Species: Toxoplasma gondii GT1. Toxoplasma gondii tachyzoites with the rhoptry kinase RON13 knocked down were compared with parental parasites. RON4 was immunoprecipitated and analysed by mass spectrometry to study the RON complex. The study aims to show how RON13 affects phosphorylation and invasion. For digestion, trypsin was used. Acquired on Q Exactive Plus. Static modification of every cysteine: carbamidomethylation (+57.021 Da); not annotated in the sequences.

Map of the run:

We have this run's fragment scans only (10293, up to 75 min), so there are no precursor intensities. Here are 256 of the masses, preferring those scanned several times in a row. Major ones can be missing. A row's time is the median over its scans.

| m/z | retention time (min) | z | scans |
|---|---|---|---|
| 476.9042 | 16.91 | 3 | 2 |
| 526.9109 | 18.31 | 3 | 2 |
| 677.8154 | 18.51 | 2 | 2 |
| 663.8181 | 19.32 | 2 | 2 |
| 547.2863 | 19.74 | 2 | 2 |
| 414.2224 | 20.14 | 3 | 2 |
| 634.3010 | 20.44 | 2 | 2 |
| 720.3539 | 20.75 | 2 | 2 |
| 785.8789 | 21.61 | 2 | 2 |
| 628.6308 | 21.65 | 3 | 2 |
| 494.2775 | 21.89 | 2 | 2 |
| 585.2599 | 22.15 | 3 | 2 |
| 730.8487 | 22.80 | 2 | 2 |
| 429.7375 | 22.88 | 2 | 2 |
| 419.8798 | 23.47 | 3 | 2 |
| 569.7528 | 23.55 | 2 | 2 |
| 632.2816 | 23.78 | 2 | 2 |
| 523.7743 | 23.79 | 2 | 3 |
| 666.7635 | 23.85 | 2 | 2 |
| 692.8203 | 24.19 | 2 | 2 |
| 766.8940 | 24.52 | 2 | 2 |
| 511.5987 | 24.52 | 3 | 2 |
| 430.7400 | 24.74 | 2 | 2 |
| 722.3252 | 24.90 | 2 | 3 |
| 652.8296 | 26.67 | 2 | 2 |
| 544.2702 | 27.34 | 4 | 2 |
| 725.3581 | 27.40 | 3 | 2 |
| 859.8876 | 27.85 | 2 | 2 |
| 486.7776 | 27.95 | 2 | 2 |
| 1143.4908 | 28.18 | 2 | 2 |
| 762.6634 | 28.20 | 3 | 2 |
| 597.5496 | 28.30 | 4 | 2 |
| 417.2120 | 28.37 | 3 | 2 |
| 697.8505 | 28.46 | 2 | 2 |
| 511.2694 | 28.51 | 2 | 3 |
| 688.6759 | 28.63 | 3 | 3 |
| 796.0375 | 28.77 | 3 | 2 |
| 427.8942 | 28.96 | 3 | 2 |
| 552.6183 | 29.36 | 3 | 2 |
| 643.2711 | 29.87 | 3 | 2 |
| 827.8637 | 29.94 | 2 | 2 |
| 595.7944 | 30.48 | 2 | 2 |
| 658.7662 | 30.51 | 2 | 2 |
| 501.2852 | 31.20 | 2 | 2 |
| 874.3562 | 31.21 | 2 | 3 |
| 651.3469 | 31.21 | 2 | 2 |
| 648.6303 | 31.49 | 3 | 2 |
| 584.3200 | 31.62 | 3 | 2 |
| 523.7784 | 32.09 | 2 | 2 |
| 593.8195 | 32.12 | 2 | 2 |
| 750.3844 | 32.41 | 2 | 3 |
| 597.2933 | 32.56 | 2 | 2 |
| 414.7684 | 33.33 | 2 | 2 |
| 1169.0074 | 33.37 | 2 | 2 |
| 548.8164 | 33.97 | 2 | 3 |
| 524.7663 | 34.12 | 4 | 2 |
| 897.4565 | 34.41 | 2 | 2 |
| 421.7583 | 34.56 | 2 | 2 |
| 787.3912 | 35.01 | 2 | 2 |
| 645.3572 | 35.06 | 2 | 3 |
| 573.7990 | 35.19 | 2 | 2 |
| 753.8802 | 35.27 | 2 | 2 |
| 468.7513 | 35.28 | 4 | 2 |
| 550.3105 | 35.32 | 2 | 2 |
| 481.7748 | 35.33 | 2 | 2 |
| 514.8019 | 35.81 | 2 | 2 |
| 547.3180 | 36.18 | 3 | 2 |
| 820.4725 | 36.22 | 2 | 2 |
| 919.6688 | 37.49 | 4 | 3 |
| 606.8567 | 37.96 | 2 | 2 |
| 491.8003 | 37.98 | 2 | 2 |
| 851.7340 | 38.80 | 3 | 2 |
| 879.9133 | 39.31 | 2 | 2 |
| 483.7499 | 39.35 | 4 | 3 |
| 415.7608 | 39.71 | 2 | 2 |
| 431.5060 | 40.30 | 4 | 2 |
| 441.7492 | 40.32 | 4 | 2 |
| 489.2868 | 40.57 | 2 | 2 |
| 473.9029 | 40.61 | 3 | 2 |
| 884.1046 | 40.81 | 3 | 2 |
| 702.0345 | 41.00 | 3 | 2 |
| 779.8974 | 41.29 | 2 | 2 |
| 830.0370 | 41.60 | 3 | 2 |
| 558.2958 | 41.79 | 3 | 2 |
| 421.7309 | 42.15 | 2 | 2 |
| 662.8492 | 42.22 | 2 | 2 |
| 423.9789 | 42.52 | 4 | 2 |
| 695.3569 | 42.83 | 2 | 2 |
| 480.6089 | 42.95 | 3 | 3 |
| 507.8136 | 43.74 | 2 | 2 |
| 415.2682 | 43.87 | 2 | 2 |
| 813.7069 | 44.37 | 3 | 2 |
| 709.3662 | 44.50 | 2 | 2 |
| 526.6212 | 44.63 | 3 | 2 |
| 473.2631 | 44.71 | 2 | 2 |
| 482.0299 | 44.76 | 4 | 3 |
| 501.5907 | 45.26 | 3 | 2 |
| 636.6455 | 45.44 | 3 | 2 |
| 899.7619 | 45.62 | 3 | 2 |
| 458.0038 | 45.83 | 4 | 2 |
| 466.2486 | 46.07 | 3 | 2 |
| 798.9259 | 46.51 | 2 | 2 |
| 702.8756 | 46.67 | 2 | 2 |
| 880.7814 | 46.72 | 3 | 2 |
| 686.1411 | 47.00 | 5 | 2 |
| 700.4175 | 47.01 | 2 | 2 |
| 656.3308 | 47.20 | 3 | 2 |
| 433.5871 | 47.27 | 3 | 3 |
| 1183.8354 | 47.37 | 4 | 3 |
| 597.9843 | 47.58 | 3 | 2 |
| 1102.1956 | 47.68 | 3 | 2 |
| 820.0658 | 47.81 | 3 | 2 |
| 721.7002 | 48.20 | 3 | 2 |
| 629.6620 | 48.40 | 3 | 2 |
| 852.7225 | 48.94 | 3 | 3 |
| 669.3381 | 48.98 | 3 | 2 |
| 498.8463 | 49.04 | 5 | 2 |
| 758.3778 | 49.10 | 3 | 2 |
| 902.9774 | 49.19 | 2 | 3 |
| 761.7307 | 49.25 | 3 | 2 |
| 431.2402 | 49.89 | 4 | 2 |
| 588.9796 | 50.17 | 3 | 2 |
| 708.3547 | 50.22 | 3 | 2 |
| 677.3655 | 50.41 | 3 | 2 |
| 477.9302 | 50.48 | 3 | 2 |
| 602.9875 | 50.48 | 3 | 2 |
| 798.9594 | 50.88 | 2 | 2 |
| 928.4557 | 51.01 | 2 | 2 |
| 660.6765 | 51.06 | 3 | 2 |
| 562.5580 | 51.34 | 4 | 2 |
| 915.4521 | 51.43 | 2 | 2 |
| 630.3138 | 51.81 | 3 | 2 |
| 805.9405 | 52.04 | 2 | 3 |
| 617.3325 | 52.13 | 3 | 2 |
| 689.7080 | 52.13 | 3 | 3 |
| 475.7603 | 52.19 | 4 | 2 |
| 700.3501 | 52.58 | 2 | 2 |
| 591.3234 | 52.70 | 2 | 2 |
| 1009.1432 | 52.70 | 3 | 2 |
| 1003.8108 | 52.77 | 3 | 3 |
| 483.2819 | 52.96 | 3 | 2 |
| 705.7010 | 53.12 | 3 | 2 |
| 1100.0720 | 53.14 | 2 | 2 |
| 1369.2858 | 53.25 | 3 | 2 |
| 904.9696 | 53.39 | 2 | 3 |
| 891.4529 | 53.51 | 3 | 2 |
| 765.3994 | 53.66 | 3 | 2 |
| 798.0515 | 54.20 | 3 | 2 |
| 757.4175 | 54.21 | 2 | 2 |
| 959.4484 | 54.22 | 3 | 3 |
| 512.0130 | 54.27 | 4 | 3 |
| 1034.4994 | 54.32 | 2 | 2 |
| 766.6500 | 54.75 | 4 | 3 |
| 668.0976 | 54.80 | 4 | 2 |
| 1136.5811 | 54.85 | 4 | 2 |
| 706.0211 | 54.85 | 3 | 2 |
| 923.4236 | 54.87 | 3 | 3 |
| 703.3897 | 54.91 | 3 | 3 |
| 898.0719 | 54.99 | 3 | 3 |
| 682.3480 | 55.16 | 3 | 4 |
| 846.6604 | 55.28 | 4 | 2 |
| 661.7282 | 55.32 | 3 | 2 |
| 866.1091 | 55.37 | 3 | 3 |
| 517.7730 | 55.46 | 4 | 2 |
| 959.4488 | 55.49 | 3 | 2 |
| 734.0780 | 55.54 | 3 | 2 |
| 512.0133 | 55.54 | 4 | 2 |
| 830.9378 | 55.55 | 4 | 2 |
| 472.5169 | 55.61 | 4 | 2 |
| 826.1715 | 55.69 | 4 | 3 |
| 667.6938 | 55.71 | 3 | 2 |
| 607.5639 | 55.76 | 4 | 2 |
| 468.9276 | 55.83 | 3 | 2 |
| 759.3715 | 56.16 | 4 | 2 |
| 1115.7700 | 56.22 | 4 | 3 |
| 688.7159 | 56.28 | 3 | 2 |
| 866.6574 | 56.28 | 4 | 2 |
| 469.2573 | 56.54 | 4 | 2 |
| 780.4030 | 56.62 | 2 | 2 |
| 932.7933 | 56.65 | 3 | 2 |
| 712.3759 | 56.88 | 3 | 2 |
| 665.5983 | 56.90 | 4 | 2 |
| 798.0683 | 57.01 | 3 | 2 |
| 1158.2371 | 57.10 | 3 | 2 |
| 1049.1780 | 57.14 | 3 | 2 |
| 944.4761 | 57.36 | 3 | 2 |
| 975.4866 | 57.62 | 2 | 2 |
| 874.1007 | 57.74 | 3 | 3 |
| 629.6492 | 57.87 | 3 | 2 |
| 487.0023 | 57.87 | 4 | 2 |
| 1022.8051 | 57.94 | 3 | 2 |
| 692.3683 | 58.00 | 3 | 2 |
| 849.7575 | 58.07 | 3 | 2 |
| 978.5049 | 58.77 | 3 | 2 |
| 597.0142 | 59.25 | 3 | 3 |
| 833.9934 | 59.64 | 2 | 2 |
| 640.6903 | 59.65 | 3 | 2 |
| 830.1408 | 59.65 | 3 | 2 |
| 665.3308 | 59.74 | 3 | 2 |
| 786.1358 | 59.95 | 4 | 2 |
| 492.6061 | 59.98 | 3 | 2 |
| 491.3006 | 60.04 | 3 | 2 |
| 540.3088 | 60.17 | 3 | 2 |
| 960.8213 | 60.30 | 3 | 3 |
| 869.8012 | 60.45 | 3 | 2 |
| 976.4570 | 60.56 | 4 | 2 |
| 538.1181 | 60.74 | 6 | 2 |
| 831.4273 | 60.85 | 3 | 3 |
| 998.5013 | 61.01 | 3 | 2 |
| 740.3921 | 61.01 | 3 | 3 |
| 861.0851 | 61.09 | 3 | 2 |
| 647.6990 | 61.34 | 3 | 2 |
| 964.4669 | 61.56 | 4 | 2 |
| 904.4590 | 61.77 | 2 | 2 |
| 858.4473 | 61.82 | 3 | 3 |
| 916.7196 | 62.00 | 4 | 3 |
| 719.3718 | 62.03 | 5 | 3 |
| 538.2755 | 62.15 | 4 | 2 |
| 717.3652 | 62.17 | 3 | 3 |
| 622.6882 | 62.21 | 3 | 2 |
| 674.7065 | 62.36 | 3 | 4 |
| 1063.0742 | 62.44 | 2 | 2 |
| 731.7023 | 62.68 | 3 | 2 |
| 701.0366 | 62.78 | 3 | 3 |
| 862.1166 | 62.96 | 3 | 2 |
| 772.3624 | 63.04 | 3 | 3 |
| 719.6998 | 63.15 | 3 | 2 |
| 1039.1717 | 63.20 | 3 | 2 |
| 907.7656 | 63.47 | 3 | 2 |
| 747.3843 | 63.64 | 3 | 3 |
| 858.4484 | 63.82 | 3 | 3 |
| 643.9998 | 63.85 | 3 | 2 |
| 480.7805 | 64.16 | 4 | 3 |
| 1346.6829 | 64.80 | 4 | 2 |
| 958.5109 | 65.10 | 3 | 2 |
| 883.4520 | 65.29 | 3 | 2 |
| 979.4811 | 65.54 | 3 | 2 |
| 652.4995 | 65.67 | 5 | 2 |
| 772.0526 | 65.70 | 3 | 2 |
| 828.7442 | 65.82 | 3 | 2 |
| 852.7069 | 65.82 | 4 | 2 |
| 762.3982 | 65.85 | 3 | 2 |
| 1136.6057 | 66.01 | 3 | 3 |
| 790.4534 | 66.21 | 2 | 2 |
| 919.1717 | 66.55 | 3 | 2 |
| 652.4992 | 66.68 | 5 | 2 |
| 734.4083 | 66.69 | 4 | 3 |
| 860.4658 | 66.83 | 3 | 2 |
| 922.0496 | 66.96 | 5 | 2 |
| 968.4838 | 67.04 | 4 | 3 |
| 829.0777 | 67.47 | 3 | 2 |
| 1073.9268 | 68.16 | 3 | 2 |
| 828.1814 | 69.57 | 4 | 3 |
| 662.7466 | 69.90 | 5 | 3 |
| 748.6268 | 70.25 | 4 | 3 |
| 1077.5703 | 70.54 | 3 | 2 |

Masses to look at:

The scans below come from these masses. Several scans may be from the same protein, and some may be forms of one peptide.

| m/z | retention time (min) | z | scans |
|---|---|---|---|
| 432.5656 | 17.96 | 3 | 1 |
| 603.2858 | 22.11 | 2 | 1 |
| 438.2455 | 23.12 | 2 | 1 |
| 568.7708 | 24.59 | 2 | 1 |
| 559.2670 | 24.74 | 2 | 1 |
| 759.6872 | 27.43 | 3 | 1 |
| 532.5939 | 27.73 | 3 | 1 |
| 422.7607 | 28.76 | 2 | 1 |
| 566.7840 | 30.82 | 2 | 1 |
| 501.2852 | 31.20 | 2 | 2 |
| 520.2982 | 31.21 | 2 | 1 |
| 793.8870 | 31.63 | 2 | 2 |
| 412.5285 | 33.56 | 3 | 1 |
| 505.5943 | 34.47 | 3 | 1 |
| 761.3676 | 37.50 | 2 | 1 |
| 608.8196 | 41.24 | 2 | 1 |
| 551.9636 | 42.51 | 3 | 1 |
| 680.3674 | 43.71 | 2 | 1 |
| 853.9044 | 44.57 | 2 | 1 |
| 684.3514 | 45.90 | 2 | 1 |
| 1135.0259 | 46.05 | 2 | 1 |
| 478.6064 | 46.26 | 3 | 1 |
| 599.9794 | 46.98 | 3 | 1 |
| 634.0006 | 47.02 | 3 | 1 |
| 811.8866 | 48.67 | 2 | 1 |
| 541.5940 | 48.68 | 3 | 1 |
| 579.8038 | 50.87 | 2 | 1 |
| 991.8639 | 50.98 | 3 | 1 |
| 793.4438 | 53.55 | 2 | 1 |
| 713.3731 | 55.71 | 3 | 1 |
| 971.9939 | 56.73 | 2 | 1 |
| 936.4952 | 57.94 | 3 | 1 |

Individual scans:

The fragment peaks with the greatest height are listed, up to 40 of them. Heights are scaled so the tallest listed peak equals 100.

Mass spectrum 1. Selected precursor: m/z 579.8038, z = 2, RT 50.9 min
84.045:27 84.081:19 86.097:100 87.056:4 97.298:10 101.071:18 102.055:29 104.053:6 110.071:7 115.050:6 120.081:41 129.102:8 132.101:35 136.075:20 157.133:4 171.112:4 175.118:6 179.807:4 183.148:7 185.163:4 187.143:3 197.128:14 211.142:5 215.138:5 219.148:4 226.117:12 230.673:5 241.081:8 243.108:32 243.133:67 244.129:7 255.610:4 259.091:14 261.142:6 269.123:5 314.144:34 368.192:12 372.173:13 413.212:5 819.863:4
Fragment ions:
132.101	y1+
261.142	y2+
115.050	b2+
243.108	b3+
314.144	b4+
413.212	b5+
243.133	y2-H2O+
372.173	y3-H2O+
87.056	a2+
171.112	internal AV
226.117	internal VGS-H2O
241.081	internal EE-H2O
244.129	internal VGS
259.091	internal EE
84.045	imm E-H2O
86.097	imm L/I
101.071	imm Q
102.055	imm E
Possible identities:
1. GGQAVGSVLEEL [99%]
Source protein: protein disulfide-isomerase (TGGT1_224060, A0A125YVC0)

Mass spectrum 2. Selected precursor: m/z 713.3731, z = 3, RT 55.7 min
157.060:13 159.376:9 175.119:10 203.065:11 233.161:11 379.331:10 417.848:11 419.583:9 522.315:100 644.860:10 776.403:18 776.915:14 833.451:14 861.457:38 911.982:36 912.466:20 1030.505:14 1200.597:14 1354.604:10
Fragment ions:
175.119	y1+
522.315	y4+
776.403	y12++
861.457	y14++
911.982	y15++
203.065	b2+
Possible identities:
1. SDLTGIFLFTSYRDPHLR [90%]
Source protein: Peptidase M16 inactive domain-containing protein (TGGT1_227948, S7W5W7)

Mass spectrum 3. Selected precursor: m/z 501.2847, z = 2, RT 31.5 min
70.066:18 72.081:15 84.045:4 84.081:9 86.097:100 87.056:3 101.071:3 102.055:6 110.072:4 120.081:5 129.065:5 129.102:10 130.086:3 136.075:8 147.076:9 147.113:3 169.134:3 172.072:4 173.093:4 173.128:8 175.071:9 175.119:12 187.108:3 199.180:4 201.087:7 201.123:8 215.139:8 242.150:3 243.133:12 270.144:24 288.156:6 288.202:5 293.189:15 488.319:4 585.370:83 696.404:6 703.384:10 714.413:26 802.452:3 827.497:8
Fragment ions:
175.119	y1+
288.202	y2+
488.319	y4+
585.370	y5+
293.189	y5++
714.413	y6+
827.497	y7+
175.071	b2+
288.156	b3+
696.404	y6-H2O+
270.144	b3-H2O+
147.076	a2+
173.128	internal SI-CO
201.123	internal SI
215.139	internal IE-CO
243.133	internal IE
70.066	imm P
72.081	imm V
84.045	imm E-H2O
86.097	imm L/I
102.055	imm E
Possible identities:
1. SSIEPTVLR [99%]
Source protein: Uncharacterized protein (TGGT1_215220, S7W531)

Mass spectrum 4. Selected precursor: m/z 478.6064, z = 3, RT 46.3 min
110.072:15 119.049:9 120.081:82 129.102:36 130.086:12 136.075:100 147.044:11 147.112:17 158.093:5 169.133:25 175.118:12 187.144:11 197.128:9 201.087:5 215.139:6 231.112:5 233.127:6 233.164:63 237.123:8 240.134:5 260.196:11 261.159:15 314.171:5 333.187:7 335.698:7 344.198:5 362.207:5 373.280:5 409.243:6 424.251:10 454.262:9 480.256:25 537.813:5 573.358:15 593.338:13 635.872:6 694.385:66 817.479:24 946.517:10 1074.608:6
Fragment ions:
147.112	y1+
260.196	y2+
373.280	y3+
187.144	y3++
573.358	y5+
817.479	y7+
409.243	y7++
946.517	y8+
1074.608	y9+
537.813	y9++
635.872	y11++
424.251	y11+++
129.102	y1-H2O+
130.086	y1-NH3+
233.127	a2+
169.133	internal PV-CO
197.128	internal PV
201.087	internal AE
314.171	internal AEL
454.262	internal PVKE
120.081	imm F
136.075	imm Y
Possible identities:
1. YPVKEPFAELLK [99%]
Source protein: Peptidase M16 inactive domain-containing protein (TGGT1_227948, S7W5W7)

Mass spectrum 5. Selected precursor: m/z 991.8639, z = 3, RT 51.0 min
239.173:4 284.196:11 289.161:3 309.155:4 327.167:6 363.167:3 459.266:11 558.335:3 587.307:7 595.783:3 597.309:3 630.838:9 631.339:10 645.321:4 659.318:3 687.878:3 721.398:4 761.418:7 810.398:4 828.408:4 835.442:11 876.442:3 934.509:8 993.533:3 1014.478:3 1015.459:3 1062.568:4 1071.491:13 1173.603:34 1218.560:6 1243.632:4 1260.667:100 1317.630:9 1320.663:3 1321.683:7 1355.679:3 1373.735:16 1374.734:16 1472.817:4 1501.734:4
Fragment ions:
289.161	y3+
459.266	y5+
558.335	y6+
721.398	y7+
835.442	y8+
934.509	y9+
1062.568	y10+
1260.667	y12+
630.838	y12++
1472.817	y14+
284.196	b3+
1243.632	y12-NH3+
309.155	internal PTQ-H2O
327.167	internal PTQ
631.339	y12++ isotope
Possible identities:
1. ALVPTKDEGTVGEGFVIPTQVNYVGLGGR [90%]
Source protein: Peptidase M16 inactive domain-containing protein (TGGT1_227948, S7W5W7)

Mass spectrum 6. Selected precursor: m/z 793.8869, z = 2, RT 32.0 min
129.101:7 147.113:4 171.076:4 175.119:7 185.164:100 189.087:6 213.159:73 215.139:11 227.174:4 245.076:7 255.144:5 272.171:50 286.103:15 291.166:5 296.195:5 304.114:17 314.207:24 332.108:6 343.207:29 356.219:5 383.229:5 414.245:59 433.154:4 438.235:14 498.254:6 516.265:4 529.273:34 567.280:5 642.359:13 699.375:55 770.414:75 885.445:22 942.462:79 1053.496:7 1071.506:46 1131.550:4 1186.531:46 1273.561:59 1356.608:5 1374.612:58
Fragment ions:
175.119	y1+
272.171	y2+
343.207	y3+
414.245	y4+
529.273	y5+
642.359	y6+
699.375	y7+
770.414	y8+
885.445	y9+
942.462	y10+
1071.506	y11+
1186.531	y12+
1273.561	y13+
1374.612	y14+
213.159	b2+
314.207	b3+
516.265	b5+
255.144	y2-NH3+
1053.496	y11-H2O+
1356.608	y14-H2O+
296.195	b3-H2O+
383.229	b4-H2O+
498.254	b5-H2O+
185.164	a2+
171.076	internal TS-H2O
189.087	internal TS
215.139	internal LT
245.076	internal DE
286.103	internal TSD-H2O
304.114	internal TSD
332.108	internal SDE
433.154	internal TSDE
Possible identities:
1. VLTSDEGDAGLDAAPR [99%]
Source protein: Uncharacterized protein (TGGT1_215220, S7W531)

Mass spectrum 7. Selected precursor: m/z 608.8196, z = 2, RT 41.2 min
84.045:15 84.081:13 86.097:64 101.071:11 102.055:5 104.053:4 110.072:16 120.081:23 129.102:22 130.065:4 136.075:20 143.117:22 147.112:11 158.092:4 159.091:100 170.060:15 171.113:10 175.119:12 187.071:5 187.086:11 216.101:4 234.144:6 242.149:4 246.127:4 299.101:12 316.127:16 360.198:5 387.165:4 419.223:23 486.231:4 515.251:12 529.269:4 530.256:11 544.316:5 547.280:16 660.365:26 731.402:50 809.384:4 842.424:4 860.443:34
Fragment ions:
147.112	y1+
234.144	y2+
419.223	y4+
547.280	y5+
660.365	y6+
731.402	y7+
860.443	y8+
171.113	b2+
486.231	b4+
129.102	y1-H2O+
529.269	y5-H2O+
530.256	y5-NH3+
515.251	y9-NH3++
143.117	a2+
242.149	internal IQ
316.127	internal WE
387.165	internal WEA
84.045	imm E-H2O
84.081	imm K-NH3
86.097	imm L/I
101.071	imm Q
102.055	imm E
159.091	imm W
Possible identities:
1. GLWEAIQGQSK [99%]
Source protein: Peptidase M16 inactive domain-containing protein (TGGT1_227948, S7W5W7)

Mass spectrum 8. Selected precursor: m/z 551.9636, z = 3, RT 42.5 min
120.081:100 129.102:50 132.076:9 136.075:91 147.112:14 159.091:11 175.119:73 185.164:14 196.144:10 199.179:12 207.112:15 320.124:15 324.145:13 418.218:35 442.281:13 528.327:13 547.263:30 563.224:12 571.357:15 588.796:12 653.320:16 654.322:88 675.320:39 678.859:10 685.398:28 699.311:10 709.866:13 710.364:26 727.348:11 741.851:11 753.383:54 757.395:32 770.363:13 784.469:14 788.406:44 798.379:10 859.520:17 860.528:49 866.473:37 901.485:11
Fragment ions:
175.119	y1+
418.218	y3+
547.263	y4+
675.320	y5+
788.406	y6+
901.485	y7+
654.322	b6+
753.383	b7+
866.473	b8+
159.091	imm W
Possible identities:
1. AVRDPDVLLQEGWR [99%]
Source protein: Peptidase M16 inactive domain-containing protein (TGGT1_227948, S7W5W7)

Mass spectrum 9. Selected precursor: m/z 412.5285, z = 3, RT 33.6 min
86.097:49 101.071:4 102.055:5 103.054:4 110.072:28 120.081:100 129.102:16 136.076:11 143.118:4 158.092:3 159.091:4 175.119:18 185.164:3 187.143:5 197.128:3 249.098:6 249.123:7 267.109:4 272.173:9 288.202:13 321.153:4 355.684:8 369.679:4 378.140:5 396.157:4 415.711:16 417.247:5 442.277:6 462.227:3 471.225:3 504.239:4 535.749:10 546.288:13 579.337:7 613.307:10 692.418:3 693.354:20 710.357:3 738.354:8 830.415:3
Fragment ions:
175.119	y1+
288.202	y2+
417.247	y3+
546.288	y4+
693.354	y5+
830.415	y6+
415.711	y6++
158.092	y1-NH3+
471.225	y7-H2O++
535.749	y8-H2O++
249.123	a2+
249.098	internal EH-H2O
267.109	internal EH
86.097	imm L/I
102.055	imm E
110.072	imm H
120.081	imm F
Possible identities:
1. FEEHFEELR [99%]
Source protein: Peptidase M16 inactive domain-containing protein (TGGT1_227948, S7W5W7)

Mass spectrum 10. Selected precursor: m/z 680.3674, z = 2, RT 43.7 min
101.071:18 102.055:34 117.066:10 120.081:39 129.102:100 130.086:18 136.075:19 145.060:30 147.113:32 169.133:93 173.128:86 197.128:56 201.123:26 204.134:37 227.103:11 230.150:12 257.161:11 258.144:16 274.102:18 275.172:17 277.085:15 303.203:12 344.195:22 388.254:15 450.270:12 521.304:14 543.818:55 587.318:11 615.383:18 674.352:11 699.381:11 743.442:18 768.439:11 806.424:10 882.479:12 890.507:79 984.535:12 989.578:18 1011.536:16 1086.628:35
Fragment ions:
147.113	y1+
275.172	y2+
388.254	y3+
615.383	y5+
743.442	y6+
890.507	y7+
989.578	y8+
1086.628	y9+
543.818	y9++
145.060	b2+
274.102	b3+
129.102	y1-H2O+
130.086	y1-NH3+
257.161	y2-H2O+
258.144	y2-NH3+
117.066	a2+
344.195	internal PVF
699.381	internal PVFQNL
101.071	imm Q
102.055	imm E
120.081	imm F
Possible identities:
1. SGEPVFQNLLQK [99%]
Source protein: Peptidase M16 inactive domain-containing protein (TGGT1_227948, S7W5W7)

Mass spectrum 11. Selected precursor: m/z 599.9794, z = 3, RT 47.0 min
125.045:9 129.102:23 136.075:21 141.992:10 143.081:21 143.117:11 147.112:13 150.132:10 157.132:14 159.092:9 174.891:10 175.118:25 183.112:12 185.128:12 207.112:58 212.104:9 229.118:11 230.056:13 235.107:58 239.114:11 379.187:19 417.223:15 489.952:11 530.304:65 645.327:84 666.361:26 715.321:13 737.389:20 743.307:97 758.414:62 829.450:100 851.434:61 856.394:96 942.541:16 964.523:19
Fragment ions:
175.118	y1+
417.223	y3+
530.304	y4+
645.327	y5+
758.414	y6+
829.450	y7+
942.541	y8+
743.307	b7+
856.394	b8+
157.132	internal LA-CO
185.128	internal LA
229.118	internal LD
Possible identities:
1. AHFDTGNLLALDLQNR [99%]
Source protein: protein disulfide-isomerase (TGGT1_224060, A0A125YVC0)

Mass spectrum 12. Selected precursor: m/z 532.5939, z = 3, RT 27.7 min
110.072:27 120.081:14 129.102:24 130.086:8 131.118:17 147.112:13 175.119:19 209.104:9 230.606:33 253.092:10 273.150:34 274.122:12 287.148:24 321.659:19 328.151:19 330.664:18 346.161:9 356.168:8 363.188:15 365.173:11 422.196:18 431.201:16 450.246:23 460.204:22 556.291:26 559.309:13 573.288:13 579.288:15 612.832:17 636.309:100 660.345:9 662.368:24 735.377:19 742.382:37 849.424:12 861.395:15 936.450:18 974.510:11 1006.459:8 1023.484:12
Fragment ions:
175.119	y1+
450.246	y3+
579.288	y4+
636.309	y5+
735.377	y6+
849.424	y7+
936.450	y8+
1023.484	y9+
209.104	b2+
346.161	b3+
460.204	b4+
230.606	b4++
573.288	b5+
287.148	b5++
330.664	b6++
861.395	b8+
431.201	b8++
1006.459	y9-NH3+
328.151	b3-H2O+
321.659	b6-H2O++
365.173	b7-H2O++
422.196	b8-H2O++
110.072	imm H
120.081	imm F
Possible identities:
1. HAHNLSSNVGEFQR [99%]
Source protein: Uncharacterized protein (TGGT1_215220, S7W531)

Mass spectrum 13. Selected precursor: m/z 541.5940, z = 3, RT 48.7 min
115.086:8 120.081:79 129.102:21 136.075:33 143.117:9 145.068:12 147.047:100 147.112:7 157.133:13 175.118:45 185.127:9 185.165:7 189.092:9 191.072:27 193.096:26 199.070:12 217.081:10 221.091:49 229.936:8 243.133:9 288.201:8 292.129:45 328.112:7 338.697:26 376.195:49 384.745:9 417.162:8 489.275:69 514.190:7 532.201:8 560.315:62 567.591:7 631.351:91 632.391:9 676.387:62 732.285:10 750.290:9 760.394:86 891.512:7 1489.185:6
Fragment ions:
175.118	y1+
376.195	y3+
489.275	y4+
560.315	y5+
631.351	y6+
760.394	y7+
750.290	b7+
532.201	b5-H2O+
732.285	b7-H2O+
157.133	internal AI-CO
185.127	internal AI
199.070	internal SE-H2O
217.081	internal SE
243.133	internal IE
292.129	internal GFS
417.162	internal SEEA
120.081	imm F
Possible identities:
1. EGFSEEAIEAAINSR [99%]
Source protein: Peptidase M16 inactive domain-containing protein (TGGT1_227948, S7W5W7)

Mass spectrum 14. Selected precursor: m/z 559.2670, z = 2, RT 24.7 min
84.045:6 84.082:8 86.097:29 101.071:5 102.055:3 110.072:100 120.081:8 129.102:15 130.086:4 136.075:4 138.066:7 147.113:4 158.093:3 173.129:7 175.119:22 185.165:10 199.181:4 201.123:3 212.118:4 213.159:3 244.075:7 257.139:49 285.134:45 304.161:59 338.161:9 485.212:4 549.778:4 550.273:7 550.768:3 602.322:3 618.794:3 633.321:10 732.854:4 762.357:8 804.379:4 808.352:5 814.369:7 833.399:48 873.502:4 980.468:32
Fragment ions:
175.119	y1+
304.161	y2+
633.321	y5+
762.357	y6+
833.399	y7+
980.468	y8+
285.134	b2+
485.212	b4+
814.369	b7+
158.093	y1-NH3+
338.161	b3-H2O+
257.139	a2+
84.045	imm E-H2O
86.097	imm L/I
102.055	imm E
110.072	imm H
120.081	imm F
Possible identities:
1. HFAETLDER [99%]
Source protein: Peptidase M16 inactive domain-containing protein (TGGT1_227948, S7W5W7)

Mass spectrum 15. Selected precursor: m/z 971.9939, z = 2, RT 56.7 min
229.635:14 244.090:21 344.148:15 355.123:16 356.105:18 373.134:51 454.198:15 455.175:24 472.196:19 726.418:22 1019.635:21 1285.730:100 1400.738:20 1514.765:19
Fragment ions:
726.418	y6+
1285.730	y11+
1400.738	y12+
244.090	b2+
373.134	b3+
472.196	b4+
355.123	b3-H2O+
356.105	b3-NH3+
454.198	b4-H2O+
455.175	b4-NH3+
Possible identities:
1. QDEVADPYLSVGYFVLK [90%]
Source protein: Peptidase M16 inactive domain-containing protein (TGGT1_227948, S7W5W7)

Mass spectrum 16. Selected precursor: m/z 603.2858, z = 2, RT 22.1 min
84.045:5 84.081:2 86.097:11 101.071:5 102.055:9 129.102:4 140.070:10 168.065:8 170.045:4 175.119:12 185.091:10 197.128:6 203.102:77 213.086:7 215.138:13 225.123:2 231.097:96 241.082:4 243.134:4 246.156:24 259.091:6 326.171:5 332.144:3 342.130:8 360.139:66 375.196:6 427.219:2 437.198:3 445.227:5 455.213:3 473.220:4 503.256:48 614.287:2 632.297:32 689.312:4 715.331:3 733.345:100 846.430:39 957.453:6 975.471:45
Fragment ions:
175.119	y1+
246.156	y2+
375.196	y3+
503.256	y5+
632.297	y6+
733.345	y7+
846.430	y8+
975.471	y9+
231.097	b2+
360.139	b3+
473.220	b4+
614.287	y6-H2O+
715.331	y7-H2O+
957.453	y9-H2O+
213.086	b2-H2O+
342.130	b3-H2O+
455.213	b4-H2O+
203.102	a2+
332.144	a3+
445.227	a4+
197.128	internal IT-H2O
215.138	internal IT
225.123	internal EI-H2O
241.082	internal EE-H2O
243.134	internal EI
259.091	internal EE
84.045	imm E-H2O
86.097	imm L/I
102.055	imm E
Possible identities:
1. TEEITEGAEAR [99%]
Source protein: Uncharacterized protein (TGGT1_215220, S7W531)

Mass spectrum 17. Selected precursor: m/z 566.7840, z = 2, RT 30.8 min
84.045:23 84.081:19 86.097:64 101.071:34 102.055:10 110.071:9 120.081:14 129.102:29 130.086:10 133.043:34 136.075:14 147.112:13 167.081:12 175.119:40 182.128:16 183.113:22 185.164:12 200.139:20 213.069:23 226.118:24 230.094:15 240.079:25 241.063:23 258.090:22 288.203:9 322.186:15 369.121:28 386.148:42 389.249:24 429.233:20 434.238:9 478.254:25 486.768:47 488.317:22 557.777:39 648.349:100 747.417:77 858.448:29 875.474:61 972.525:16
Fragment ions:
175.119	y1+
288.203	y2+
389.249	y3+
488.317	y4+
648.349	y5+
747.417	y6+
875.474	y7+
972.525	y8+
486.768	y8++
258.090	b2+
386.148	b3+
858.448	y7-NH3+
429.233	y7-H2O++
478.254	y8-NH3++
240.079	b2-H2O+
369.121	b3-NH3+
133.043	a1+
230.094	a2+
557.777	prec-H2O++
226.118	internal PQ
84.045	imm Q-NH3
86.097	imm L/I
101.071	imm Q
Possible identities:
1. CPQVCVTIR [99%]
Source protein: Uncharacterized protein (TGGT1_215220, S7W531)

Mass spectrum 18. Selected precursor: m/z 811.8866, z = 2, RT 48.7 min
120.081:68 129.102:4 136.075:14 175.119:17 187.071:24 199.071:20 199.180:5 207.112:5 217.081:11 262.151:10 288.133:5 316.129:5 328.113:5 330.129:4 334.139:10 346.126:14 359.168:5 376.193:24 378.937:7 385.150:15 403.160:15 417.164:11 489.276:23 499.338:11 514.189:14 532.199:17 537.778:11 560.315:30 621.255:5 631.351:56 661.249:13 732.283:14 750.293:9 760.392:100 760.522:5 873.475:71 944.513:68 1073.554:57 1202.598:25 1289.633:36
The same neutral mass as scan 13, at another charge and at about the same time. Shared peaks include scan 13's b7+, y1+, y3+, y4+, y5+, y6+ and y7+.
Fragment ions:
175.119	y1+
262.151	y2+
376.193	y3+
489.276	y4+
560.315	y5+
631.351	y6+
760.392	y7+
873.475	y8+
944.513	y9+
1073.554	y10+
1202.598	y11+
1289.633	y12+
187.071	b2+
334.139	b3+
750.293	b7+
359.168	y3-NH3+
316.129	b3-H2O+
403.160	b4-H2O+
532.199	b5-H2O+
661.249	b6-H2O+
732.283	b7-H2O+
199.071	internal SE-H2O
217.081	internal SE
328.113	internal SEE-H2O
330.129	internal EEA
346.126	internal SEE
120.081	imm F
Possible identities:
1. EGFSEEAIEAAINSR [99%]
Source protein: Peptidase M16 inactive domain-containing protein (TGGT1_227948, S7W5W7)

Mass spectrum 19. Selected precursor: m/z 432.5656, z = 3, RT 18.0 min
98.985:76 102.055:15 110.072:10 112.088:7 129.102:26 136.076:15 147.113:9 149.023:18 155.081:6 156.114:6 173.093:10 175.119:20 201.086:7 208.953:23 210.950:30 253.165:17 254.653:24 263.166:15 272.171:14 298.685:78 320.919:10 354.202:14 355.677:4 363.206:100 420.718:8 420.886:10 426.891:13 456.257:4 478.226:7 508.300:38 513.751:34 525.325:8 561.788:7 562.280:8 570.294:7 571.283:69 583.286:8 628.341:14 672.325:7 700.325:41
Fragment ions:
175.119	y1+
272.171	y2+
525.325	y4+
263.166	y4++
298.685	y5++
363.206	y6++
420.718	y7++
513.751	y9++
456.257	b4+
571.283	b5+
700.325	b6+
508.300	y4-NH3+
254.653	y4-NH3++
354.202	y6-H2O++
583.286	y10-NH3++
253.165	b2-NH3+
426.891	prec-NH3+++
173.093	internal EA-CO
201.086	internal EA
102.055	imm E
112.088	imm R-NH3
Possible identities:
1. LRGEDEAPRPR [99%]
Source protein: Peptidase M16 inactive domain-containing protein (TGGT1_227948, S7W5W7)

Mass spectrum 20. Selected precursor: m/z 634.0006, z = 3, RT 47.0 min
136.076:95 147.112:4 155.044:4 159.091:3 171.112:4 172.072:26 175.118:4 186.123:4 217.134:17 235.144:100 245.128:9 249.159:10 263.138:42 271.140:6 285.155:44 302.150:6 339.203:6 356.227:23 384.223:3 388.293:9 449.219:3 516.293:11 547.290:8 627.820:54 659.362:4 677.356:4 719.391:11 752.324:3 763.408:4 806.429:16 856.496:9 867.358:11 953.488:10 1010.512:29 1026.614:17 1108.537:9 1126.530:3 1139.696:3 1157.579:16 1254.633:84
Fragment ions:
147.112	y1+
388.293	y3+
719.391	y6+
806.429	y7+
953.488	y8+
1010.512	y9+
1157.579	y10+
1254.633	y11+
627.820	y11++
677.356	y12++
263.138	b2+
547.290	b5+
245.128	b2-H2O+
235.144	a2+
171.112	internal IG
172.072	internal GN
271.140	internal GNV
285.155	internal IGN
302.150	internal PFG
384.223	internal IGNV
449.219	internal PFGF
136.076	imm Y
Possible identities:
1. VYIGNVPFGFSSEDLKK [99%]
Source protein: RNA recognition motif-containing protein (TGGT1_202770, A0A125YTZ9)

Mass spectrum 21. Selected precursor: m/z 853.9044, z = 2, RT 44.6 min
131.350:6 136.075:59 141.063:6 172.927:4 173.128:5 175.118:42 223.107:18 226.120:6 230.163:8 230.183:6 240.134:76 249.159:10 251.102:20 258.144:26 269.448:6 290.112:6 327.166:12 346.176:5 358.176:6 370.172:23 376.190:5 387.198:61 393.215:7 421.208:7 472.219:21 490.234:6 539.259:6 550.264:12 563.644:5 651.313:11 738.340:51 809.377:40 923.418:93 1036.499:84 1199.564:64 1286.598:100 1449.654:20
Fragment ions:
175.118	y1+
387.198	y3+
550.264	y4+
651.313	y5+
738.340	y6+
809.377	y7+
923.418	y8+
1036.499	y9+
1199.564	y10+
1286.598	y11+
1449.654	y12+
258.144	b3+
421.208	b4+
370.172	y3-NH3+
240.134	b3-H2O+
490.234	b5-H2O+
393.215	a4+
223.107	internal YS-CO
251.102	internal YS
136.075	imm Y
Possible identities:
1. GSLYSYLNASTYPDR [99%]
Source protein: Peptidase M16 inactive domain-containing protein (TGGT1_227948, S7W5W7)

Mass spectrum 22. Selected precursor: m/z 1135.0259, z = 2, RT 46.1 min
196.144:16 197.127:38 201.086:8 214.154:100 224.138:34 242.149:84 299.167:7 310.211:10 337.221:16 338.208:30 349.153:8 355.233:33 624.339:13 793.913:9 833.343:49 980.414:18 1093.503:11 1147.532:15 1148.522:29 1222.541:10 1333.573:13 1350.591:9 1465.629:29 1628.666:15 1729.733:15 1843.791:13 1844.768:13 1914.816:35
Fragment ions:
833.343	y7+
980.414	y8+
1093.503	y9+
1222.541	y10+
1350.591	y11+
1465.629	y12+
1628.666	y13+
1729.733	y14+
1843.791	y15+
1914.816	y16+
242.149	b2+
355.233	b3+
201.086	y2-H2O+
1333.573	y11-NH3+
224.138	b2-H2O+
337.221	b3-H2O+
338.208	b3-NH3+
624.339	b6-NH3+
214.154	a2+
Possible identities:
1. QIIANTYDQELFHQGEYEA [99%]
Source protein: RNA recognition motif-containing protein (TGGT1_202770, A0A125YTZ9)

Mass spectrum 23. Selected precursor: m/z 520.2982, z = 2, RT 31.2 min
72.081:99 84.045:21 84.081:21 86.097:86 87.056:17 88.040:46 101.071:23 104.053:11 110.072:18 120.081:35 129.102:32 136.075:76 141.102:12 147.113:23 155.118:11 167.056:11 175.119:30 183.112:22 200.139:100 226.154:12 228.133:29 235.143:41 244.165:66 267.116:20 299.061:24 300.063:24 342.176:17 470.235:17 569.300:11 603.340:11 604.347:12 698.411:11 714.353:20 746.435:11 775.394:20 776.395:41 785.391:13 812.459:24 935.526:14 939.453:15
Fragment ions:
147.113	y1+
244.165	y2+
698.411	y6+
812.459	y7+
228.133	b2+
342.176	b3+
569.300	b5+
129.102	y1-H2O+
226.154	y2-H2O+
87.056	a1+
200.139	a2+
470.235	internal NNLQ
72.081	imm V
84.045	imm Q-NH3
84.081	imm K-NH3
86.097	imm L/I
101.071	imm Q
Possible identities:
1. NLNNLQVPK [99%]
Source protein: Peptidase M16 inactive domain-containing protein (TGGT1_227948, S7W5W7)

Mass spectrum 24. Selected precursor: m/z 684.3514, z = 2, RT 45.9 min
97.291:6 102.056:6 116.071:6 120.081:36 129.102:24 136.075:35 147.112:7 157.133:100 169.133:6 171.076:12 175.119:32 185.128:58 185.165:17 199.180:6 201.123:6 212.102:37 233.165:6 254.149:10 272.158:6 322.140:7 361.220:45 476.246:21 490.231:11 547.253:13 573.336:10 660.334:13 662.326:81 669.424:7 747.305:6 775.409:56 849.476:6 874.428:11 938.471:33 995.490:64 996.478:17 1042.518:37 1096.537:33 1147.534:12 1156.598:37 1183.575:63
Fragment ions:
175.119	y1+
361.220	y3+
476.246	y4+
662.326	y5+
775.409	y6+
938.471	y7+
995.490	y8+
1096.537	y9+
1183.575	y10+
185.128	b2+
272.158	b3+
254.149	b3-H2O+
157.133	a2+
201.123	internal LS
322.140	internal TGY
136.075	imm Y
Possible identities:
1. ALSTGYIWDSVR [99%]
Source protein: Peptidase M16 inactive domain-containing protein (TGGT1_227948, S7W5W7)

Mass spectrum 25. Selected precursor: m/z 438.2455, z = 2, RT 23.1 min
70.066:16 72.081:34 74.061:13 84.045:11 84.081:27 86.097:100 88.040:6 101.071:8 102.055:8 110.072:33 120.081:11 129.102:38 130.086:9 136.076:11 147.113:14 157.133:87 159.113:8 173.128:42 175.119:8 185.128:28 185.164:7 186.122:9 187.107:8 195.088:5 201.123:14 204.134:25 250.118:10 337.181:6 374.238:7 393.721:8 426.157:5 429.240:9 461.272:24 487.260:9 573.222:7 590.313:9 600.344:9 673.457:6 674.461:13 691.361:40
Fragment ions:
147.113	y1+
204.134	y2+
374.238	y4+
461.272	y5+
590.313	y6+
691.361	y7+
185.128	b2+
129.102	y1-H2O+
130.086	y1-NH3+
186.122	y2-H2O+
187.107	y2-NH3+
337.181	y7-H2O++
393.721	y8-H2O++
157.133	a2+
429.240	prec-H2O++
74.061	imm T
84.045	imm E-H2O
84.081	imm K-NH3
86.097	imm L/I
102.055	imm E
Possible identities:
1. ALTESGLGK [99%]
Source protein: Peptidase M16 inactive domain-containing protein (TGGT1_227948, S7W5W7)

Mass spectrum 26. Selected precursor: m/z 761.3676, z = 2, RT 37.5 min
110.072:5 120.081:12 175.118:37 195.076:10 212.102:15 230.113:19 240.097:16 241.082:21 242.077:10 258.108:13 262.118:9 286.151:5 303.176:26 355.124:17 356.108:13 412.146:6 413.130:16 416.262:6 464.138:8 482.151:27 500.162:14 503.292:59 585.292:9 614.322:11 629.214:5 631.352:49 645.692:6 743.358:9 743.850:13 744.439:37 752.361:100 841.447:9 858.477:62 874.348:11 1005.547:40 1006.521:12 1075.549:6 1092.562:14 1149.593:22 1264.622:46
Fragment ions:
175.118	y1+
303.176	y2+
416.262	y3+
503.292	y4+
631.352	y5+
744.439	y6+
858.477	y7+
1005.547	y8+
1149.593	y10+
1264.622	y11+
258.108	b2+
286.151	y2-NH3+
614.322	y5-NH3+
841.447	y7-NH3+
1075.549	y9-NH3+
240.097	b2-H2O+
241.082	b2-NH3+
355.124	b3-H2O+
356.108	b3-NH3+
412.146	b4-H2O+
413.130	b4-NH3+
500.162	b5-NH3+
874.348	b8-NH3+
230.113	a2+
752.361	prec-H2O++
262.118	internal FN
120.081	imm F
Possible identities:
1. QEDGSFNLQSIQR [99%]
Source protein: Uncharacterized protein (TGGT1_215220, S7W531)

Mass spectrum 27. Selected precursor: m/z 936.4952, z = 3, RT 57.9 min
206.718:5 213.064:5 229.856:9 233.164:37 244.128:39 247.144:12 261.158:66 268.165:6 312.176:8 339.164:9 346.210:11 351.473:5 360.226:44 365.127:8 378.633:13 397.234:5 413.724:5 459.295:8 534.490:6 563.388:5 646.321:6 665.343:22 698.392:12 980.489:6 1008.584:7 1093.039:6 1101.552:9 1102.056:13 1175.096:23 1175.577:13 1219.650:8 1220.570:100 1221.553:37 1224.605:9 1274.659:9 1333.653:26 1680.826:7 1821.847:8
Fragment ions:
312.176	y2+
665.343	y5+
1220.570	y10+
1333.653	y11+
1821.847	y15+
1101.552	y19++
261.158	b2+
360.226	b3+
459.295	b4+
1093.039	y19-NH3++
233.164	a2+
247.144	internal FV
268.165	internal GPI
346.210	internal FVV
1102.056	y19++ isotope
Possible identities:
1. IFVVFGPILSCQLLPSQENPQQHR [90%]
Source protein: RNA recognition motif-containing protein (TGGT1_202770, A0A125YTZ9)

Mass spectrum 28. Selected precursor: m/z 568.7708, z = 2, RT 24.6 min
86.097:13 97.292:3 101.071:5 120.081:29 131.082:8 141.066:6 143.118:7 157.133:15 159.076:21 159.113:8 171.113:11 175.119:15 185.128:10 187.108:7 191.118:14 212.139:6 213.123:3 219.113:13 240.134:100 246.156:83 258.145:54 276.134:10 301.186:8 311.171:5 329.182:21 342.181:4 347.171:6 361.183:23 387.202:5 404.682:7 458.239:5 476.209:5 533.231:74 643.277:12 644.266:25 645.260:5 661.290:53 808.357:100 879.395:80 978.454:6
Fragment ions:
175.119	y1+
246.156	y2+
361.183	y3+
476.209	y4+
533.231	y5+
661.290	y6+
808.357	y7+
404.682	y7++
879.395	y8+
978.454	y9+
159.076	b2+
258.145	b3+
329.182	b4+
643.277	y6-H2O+
644.266	y6-NH3+
141.066	b2-H2O+
240.134	b3-H2O+
311.171	b4-H2O+
458.239	b5-H2O+
131.082	a2+
301.186	a4+
143.118	internal VA-CO
159.113	internal SV-CO
171.113	internal VA
187.108	internal SV
191.118	internal AF-CO
219.113	internal AF
276.134	internal FQ
347.171	internal AFQ
101.071	imm Q
120.081	imm F
Possible identities:
1. ASVAFQGDDAR [99%]
Source protein: Uncharacterized protein (TGGT1_215220, S7W531)

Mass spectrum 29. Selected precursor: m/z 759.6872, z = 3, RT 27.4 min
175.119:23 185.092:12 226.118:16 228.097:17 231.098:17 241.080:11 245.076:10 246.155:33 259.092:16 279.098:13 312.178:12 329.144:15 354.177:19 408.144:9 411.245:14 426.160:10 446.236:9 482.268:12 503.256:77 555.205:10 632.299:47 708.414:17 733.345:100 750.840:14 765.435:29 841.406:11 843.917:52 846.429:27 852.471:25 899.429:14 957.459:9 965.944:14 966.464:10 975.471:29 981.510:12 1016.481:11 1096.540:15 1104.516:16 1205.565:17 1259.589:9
Compared with scan 16, the neutral mass is about 1071.48 Da heavier. Shared peaks include that scan's y1+, y2+, y5+, y6+, y7+, y8+ and y9+.
Fragment ions:
175.119	y1+
246.155	y2+
446.236	y4+
503.256	y5+
632.299	y6+
733.345	y7+
846.429	y8+
975.471	y9+
1104.516	y10+
1205.565	y11+
843.917	y15++
965.944	y17++
1016.481	y18++
957.459	y9-H2O+
899.429	y16-H2O++
228.097	b3-H2O+
329.144	b4-H2O+
226.118	internal PQ
231.098	internal TE
245.076	internal DE
354.177	internal PQQ
482.268	internal PQQK
Possible identities:
1. GSTTDEPQQKTEEITEGAEAR [99%]
Source protein: Uncharacterized protein (TGGT1_215220, S7W531)
Probable co-eluting peptide: EEYDESGPSIVHR/2 at m/z 759.35, with b2+ 259.092, y2+ 312.178, y3+ 411.245, y6+ 708.414, y7+ 765.435, y8+ 852.471, y9+ 981.510, y10+ 1096.540

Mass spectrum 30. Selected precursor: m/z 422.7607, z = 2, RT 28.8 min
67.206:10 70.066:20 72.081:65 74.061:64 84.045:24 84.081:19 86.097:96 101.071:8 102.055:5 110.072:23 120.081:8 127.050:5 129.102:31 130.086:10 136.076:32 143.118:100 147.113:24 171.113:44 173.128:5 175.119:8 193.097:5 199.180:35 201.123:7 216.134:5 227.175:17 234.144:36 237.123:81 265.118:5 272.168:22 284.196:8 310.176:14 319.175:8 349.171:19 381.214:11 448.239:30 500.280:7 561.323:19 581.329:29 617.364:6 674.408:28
Fragment ions:
147.113	y1+
234.144	y2+
349.171	y3+
448.239	y4+
561.323	y5+
674.408	y6+
171.113	b2+
284.196	b3+
129.102	y1-H2O+
130.086	y1-NH3+
216.134	y2-H2O+
143.118	a2+
199.180	internal LI-CO
227.175	internal LI
72.081	imm V
84.081	imm K-NH3
86.097	imm L/I
Possible identities:
1. AVLIVDSK [99%]
Source protein: protein disulfide-isomerase (TGGT1_224060, A0A125YVC0)

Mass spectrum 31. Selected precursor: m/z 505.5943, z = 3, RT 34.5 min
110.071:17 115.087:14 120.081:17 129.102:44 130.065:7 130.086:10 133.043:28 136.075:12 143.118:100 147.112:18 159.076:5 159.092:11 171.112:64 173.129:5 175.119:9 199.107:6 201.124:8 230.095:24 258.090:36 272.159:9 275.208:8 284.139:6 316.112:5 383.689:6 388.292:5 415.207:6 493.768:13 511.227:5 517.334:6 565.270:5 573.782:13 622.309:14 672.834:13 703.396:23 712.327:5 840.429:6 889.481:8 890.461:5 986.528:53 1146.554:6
Fragment ions:
147.112	y1+
275.208	y2+
388.292	y3+
517.334	y4+
703.396	y6+
889.481	y7+
986.528	y8+
493.768	y8++
1146.554	y9+
573.782	y9++
622.309	y10++
415.207	y10+++
672.834	y11++
171.112	b2+
272.159	b3+
129.102	y1-H2O+
130.086	y1-NH3+
565.270	y9-NH3++
511.227	b5-H2O+
143.118	a2+
173.129	internal VT-CO
199.107	internal TP
201.124	internal VT
230.095	internal PC-CO
258.090	internal PC
284.139	internal PW
316.112	internal GEE
712.327	internal PWGEEL
133.043	imm C(cam)
159.092	imm W
Possible identities:
1. AVTPCPWGEELKK [99%]
Source protein: Peptidase M16 inactive domain-containing protein (TGGT1_227948, S7W5W7)

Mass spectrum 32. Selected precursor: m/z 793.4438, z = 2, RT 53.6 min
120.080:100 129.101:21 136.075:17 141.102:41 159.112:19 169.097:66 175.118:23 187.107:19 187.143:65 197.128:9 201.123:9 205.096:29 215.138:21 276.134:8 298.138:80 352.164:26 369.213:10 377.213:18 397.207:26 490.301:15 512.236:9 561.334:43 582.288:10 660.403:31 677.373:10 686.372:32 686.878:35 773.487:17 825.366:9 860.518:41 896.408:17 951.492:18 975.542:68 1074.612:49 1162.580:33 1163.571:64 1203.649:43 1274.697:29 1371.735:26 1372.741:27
Fragment ions:
175.118	y1+
377.213	y3+
490.301	y4+
561.334	y5+
660.403	y6+
773.487	y7+
860.518	y8+
975.542	y9+
1074.612	y10+
1203.649	y11+
1274.697	y12+
1371.735	y13+
686.372	y13++
215.138	b2+
677.373	y13-H2O++
197.128	b2-H2O+
187.143	a2+
141.102	internal PA-CO
169.097	internal PA
201.123	internal SL
298.138	internal PAE
397.207	internal PAEV
512.236	internal PAEVD
686.878	y13++ isotope
1372.741	y13+ isotope
Possible identities:
1. TLPAEVDSLVALTTR [99%]
Source protein: Uncharacterized protein (TGGT1_215220, S7W531)

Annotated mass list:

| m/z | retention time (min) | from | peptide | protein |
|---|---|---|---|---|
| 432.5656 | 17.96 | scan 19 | LRGEDEAPRPR | Peptidase M16 inactive domain-containing protein (S7W5W7) |
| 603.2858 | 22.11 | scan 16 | TEEITEGAEAR | Uncharacterized protein (S7W531) |
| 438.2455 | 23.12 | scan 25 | ALTESGLGK | Peptidase M16 inactive domain-containing protein (S7W5W7) |
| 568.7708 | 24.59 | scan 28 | ASVAFQGDDAR | Uncharacterized protein (S7W531) |
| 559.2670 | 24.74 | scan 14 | HFAETLDER | Peptidase M16 inactive domain-containing protein (S7W5W7) |
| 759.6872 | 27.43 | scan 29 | GSTTDEPQQKTEEITEGAEAR | Uncharacterized protein (S7W531) |
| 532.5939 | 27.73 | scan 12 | HAHNLSSNVGEFQR | Uncharacterized protein (S7W531) |
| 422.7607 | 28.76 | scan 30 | AVLIVDSK | protein disulfide-isomerase (A0A125YVC0) |
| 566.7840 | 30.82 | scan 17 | CPQVCVTIR | Uncharacterized protein (S7W531) |
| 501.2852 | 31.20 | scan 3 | SSIEPTVLR | Uncharacterized protein (S7W531) |
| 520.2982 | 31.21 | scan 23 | NLNNLQVPK | Peptidase M16 inactive domain-containing protein (S7W5W7) |
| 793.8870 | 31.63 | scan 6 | VLTSDEGDAGLDAAPR | Uncharacterized protein (S7W531) |
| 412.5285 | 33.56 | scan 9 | FEEHFEELR | Peptidase M16 inactive domain-containing protein (S7W5W7) |
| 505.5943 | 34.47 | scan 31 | AVTPCPWGEELKK | Peptidase M16 inactive domain-containing protein (S7W5W7) |
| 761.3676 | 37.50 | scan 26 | QEDGSFNLQSIQR | Uncharacterized protein (S7W531) |
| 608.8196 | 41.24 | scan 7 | GLWEAIQGQSK | Peptidase M16 inactive domain-containing protein (S7W5W7) |
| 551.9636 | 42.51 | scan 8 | AVRDPDVLLQEGWR | Peptidase M16 inactive domain-containing protein (S7W5W7) |
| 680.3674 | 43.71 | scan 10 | SGEPVFQNLLQK | Peptidase M16 inactive domain-containing protein (S7W5W7) |
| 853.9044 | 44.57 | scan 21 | GSLYSYLNASTYPDR | Peptidase M16 inactive domain-containing protein (S7W5W7) |
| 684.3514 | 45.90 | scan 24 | ALSTGYIWDSVR | Peptidase M16 inactive domain-containing protein (S7W5W7) |
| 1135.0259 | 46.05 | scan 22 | QIIANTYDQELFHQGEYEA | RNA recognition motif-containing protein (A0A125YTZ9) |
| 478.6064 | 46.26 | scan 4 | YPVKEPFAELLK | Peptidase M16 inactive domain-containing protein (S7W5W7) |
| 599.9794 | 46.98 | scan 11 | AHFDTGNLLALDLQNR | protein disulfide-isomerase (A0A125YVC0) |
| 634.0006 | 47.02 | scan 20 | VYIGNVPFGFSSEDLKK | RNA recognition motif-containing protein (A0A125YTZ9) |
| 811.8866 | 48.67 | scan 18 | EGFSEEAIEAAINSR | Peptidase M16 inactive domain-containing protein (S7W5W7) |
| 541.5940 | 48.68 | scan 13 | EGFSEEAIEAAINSR | Peptidase M16 inactive domain-containing protein (S7W5W7) |
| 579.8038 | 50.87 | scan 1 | GGQAVGSVLEEL | protein disulfide-isomerase (A0A125YVC0) |
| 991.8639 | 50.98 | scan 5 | ALVPTKDEGTVGEGFVIPTQVNYVGLGGR | Peptidase M16 inactive domain-containing protein (S7W5W7) |
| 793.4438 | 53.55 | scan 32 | TLPAEVDSLVALTTR | Uncharacterized protein (S7W531) |
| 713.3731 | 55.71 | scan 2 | SDLTGIFLFTSYRDPHLR | Peptidase M16 inactive domain-containing protein (S7W5W7) |
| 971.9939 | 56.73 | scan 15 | QDEVADPYLSVGYFVLK | Peptidase M16 inactive domain-containing protein (S7W5W7) |
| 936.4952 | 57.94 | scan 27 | IFVVFGPILSCQLLPSQENPQQHR | RNA recognition motif-containing protein (A0A125YTZ9) |

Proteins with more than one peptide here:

- Scans 1, 11 and 30: 3 peptides of protein disulfide-isomerase (TGGT1_224060, A0A125YVC0). These scans cover residues 343-350 and 595-622 of its 622 residues.
- Scans 2, 4, 5, 7, 8, 9, 10, 13, 14, 15, 18, 19, 21, 23, 24, 25 and 31: 16 peptides of Peptidase M16 inactive domain-containing protein (TGGT1_227948, S7W5W7). These scans cover residues 279-305, 334-347, 364-374, 468-476, 555-563, 613-627, 665-673, 678-689, 861-877, 1046-1058, 1061-1089, 1107-1118, 1130-1147, 1162-1170 and 1196-1206 of its 1306 residues.
- Scans 3, 6, 12, 16, 17, 26, 28, 29 and 32: 9 peptides of Uncharacterized protein (TGGT1_215220, S7W531). These scans cover residues 7-17, 165-193, 207-227, 302-310, 388-396, 406-420 and 462-475 of its 502 residues.
- Scans 20, 22 and 27: 3 peptides of RNA recognition motif-containing protein (TGGT1_202770, A0A125YTZ9). These scans cover residues 251-291 and 514-532 of its 532 residues.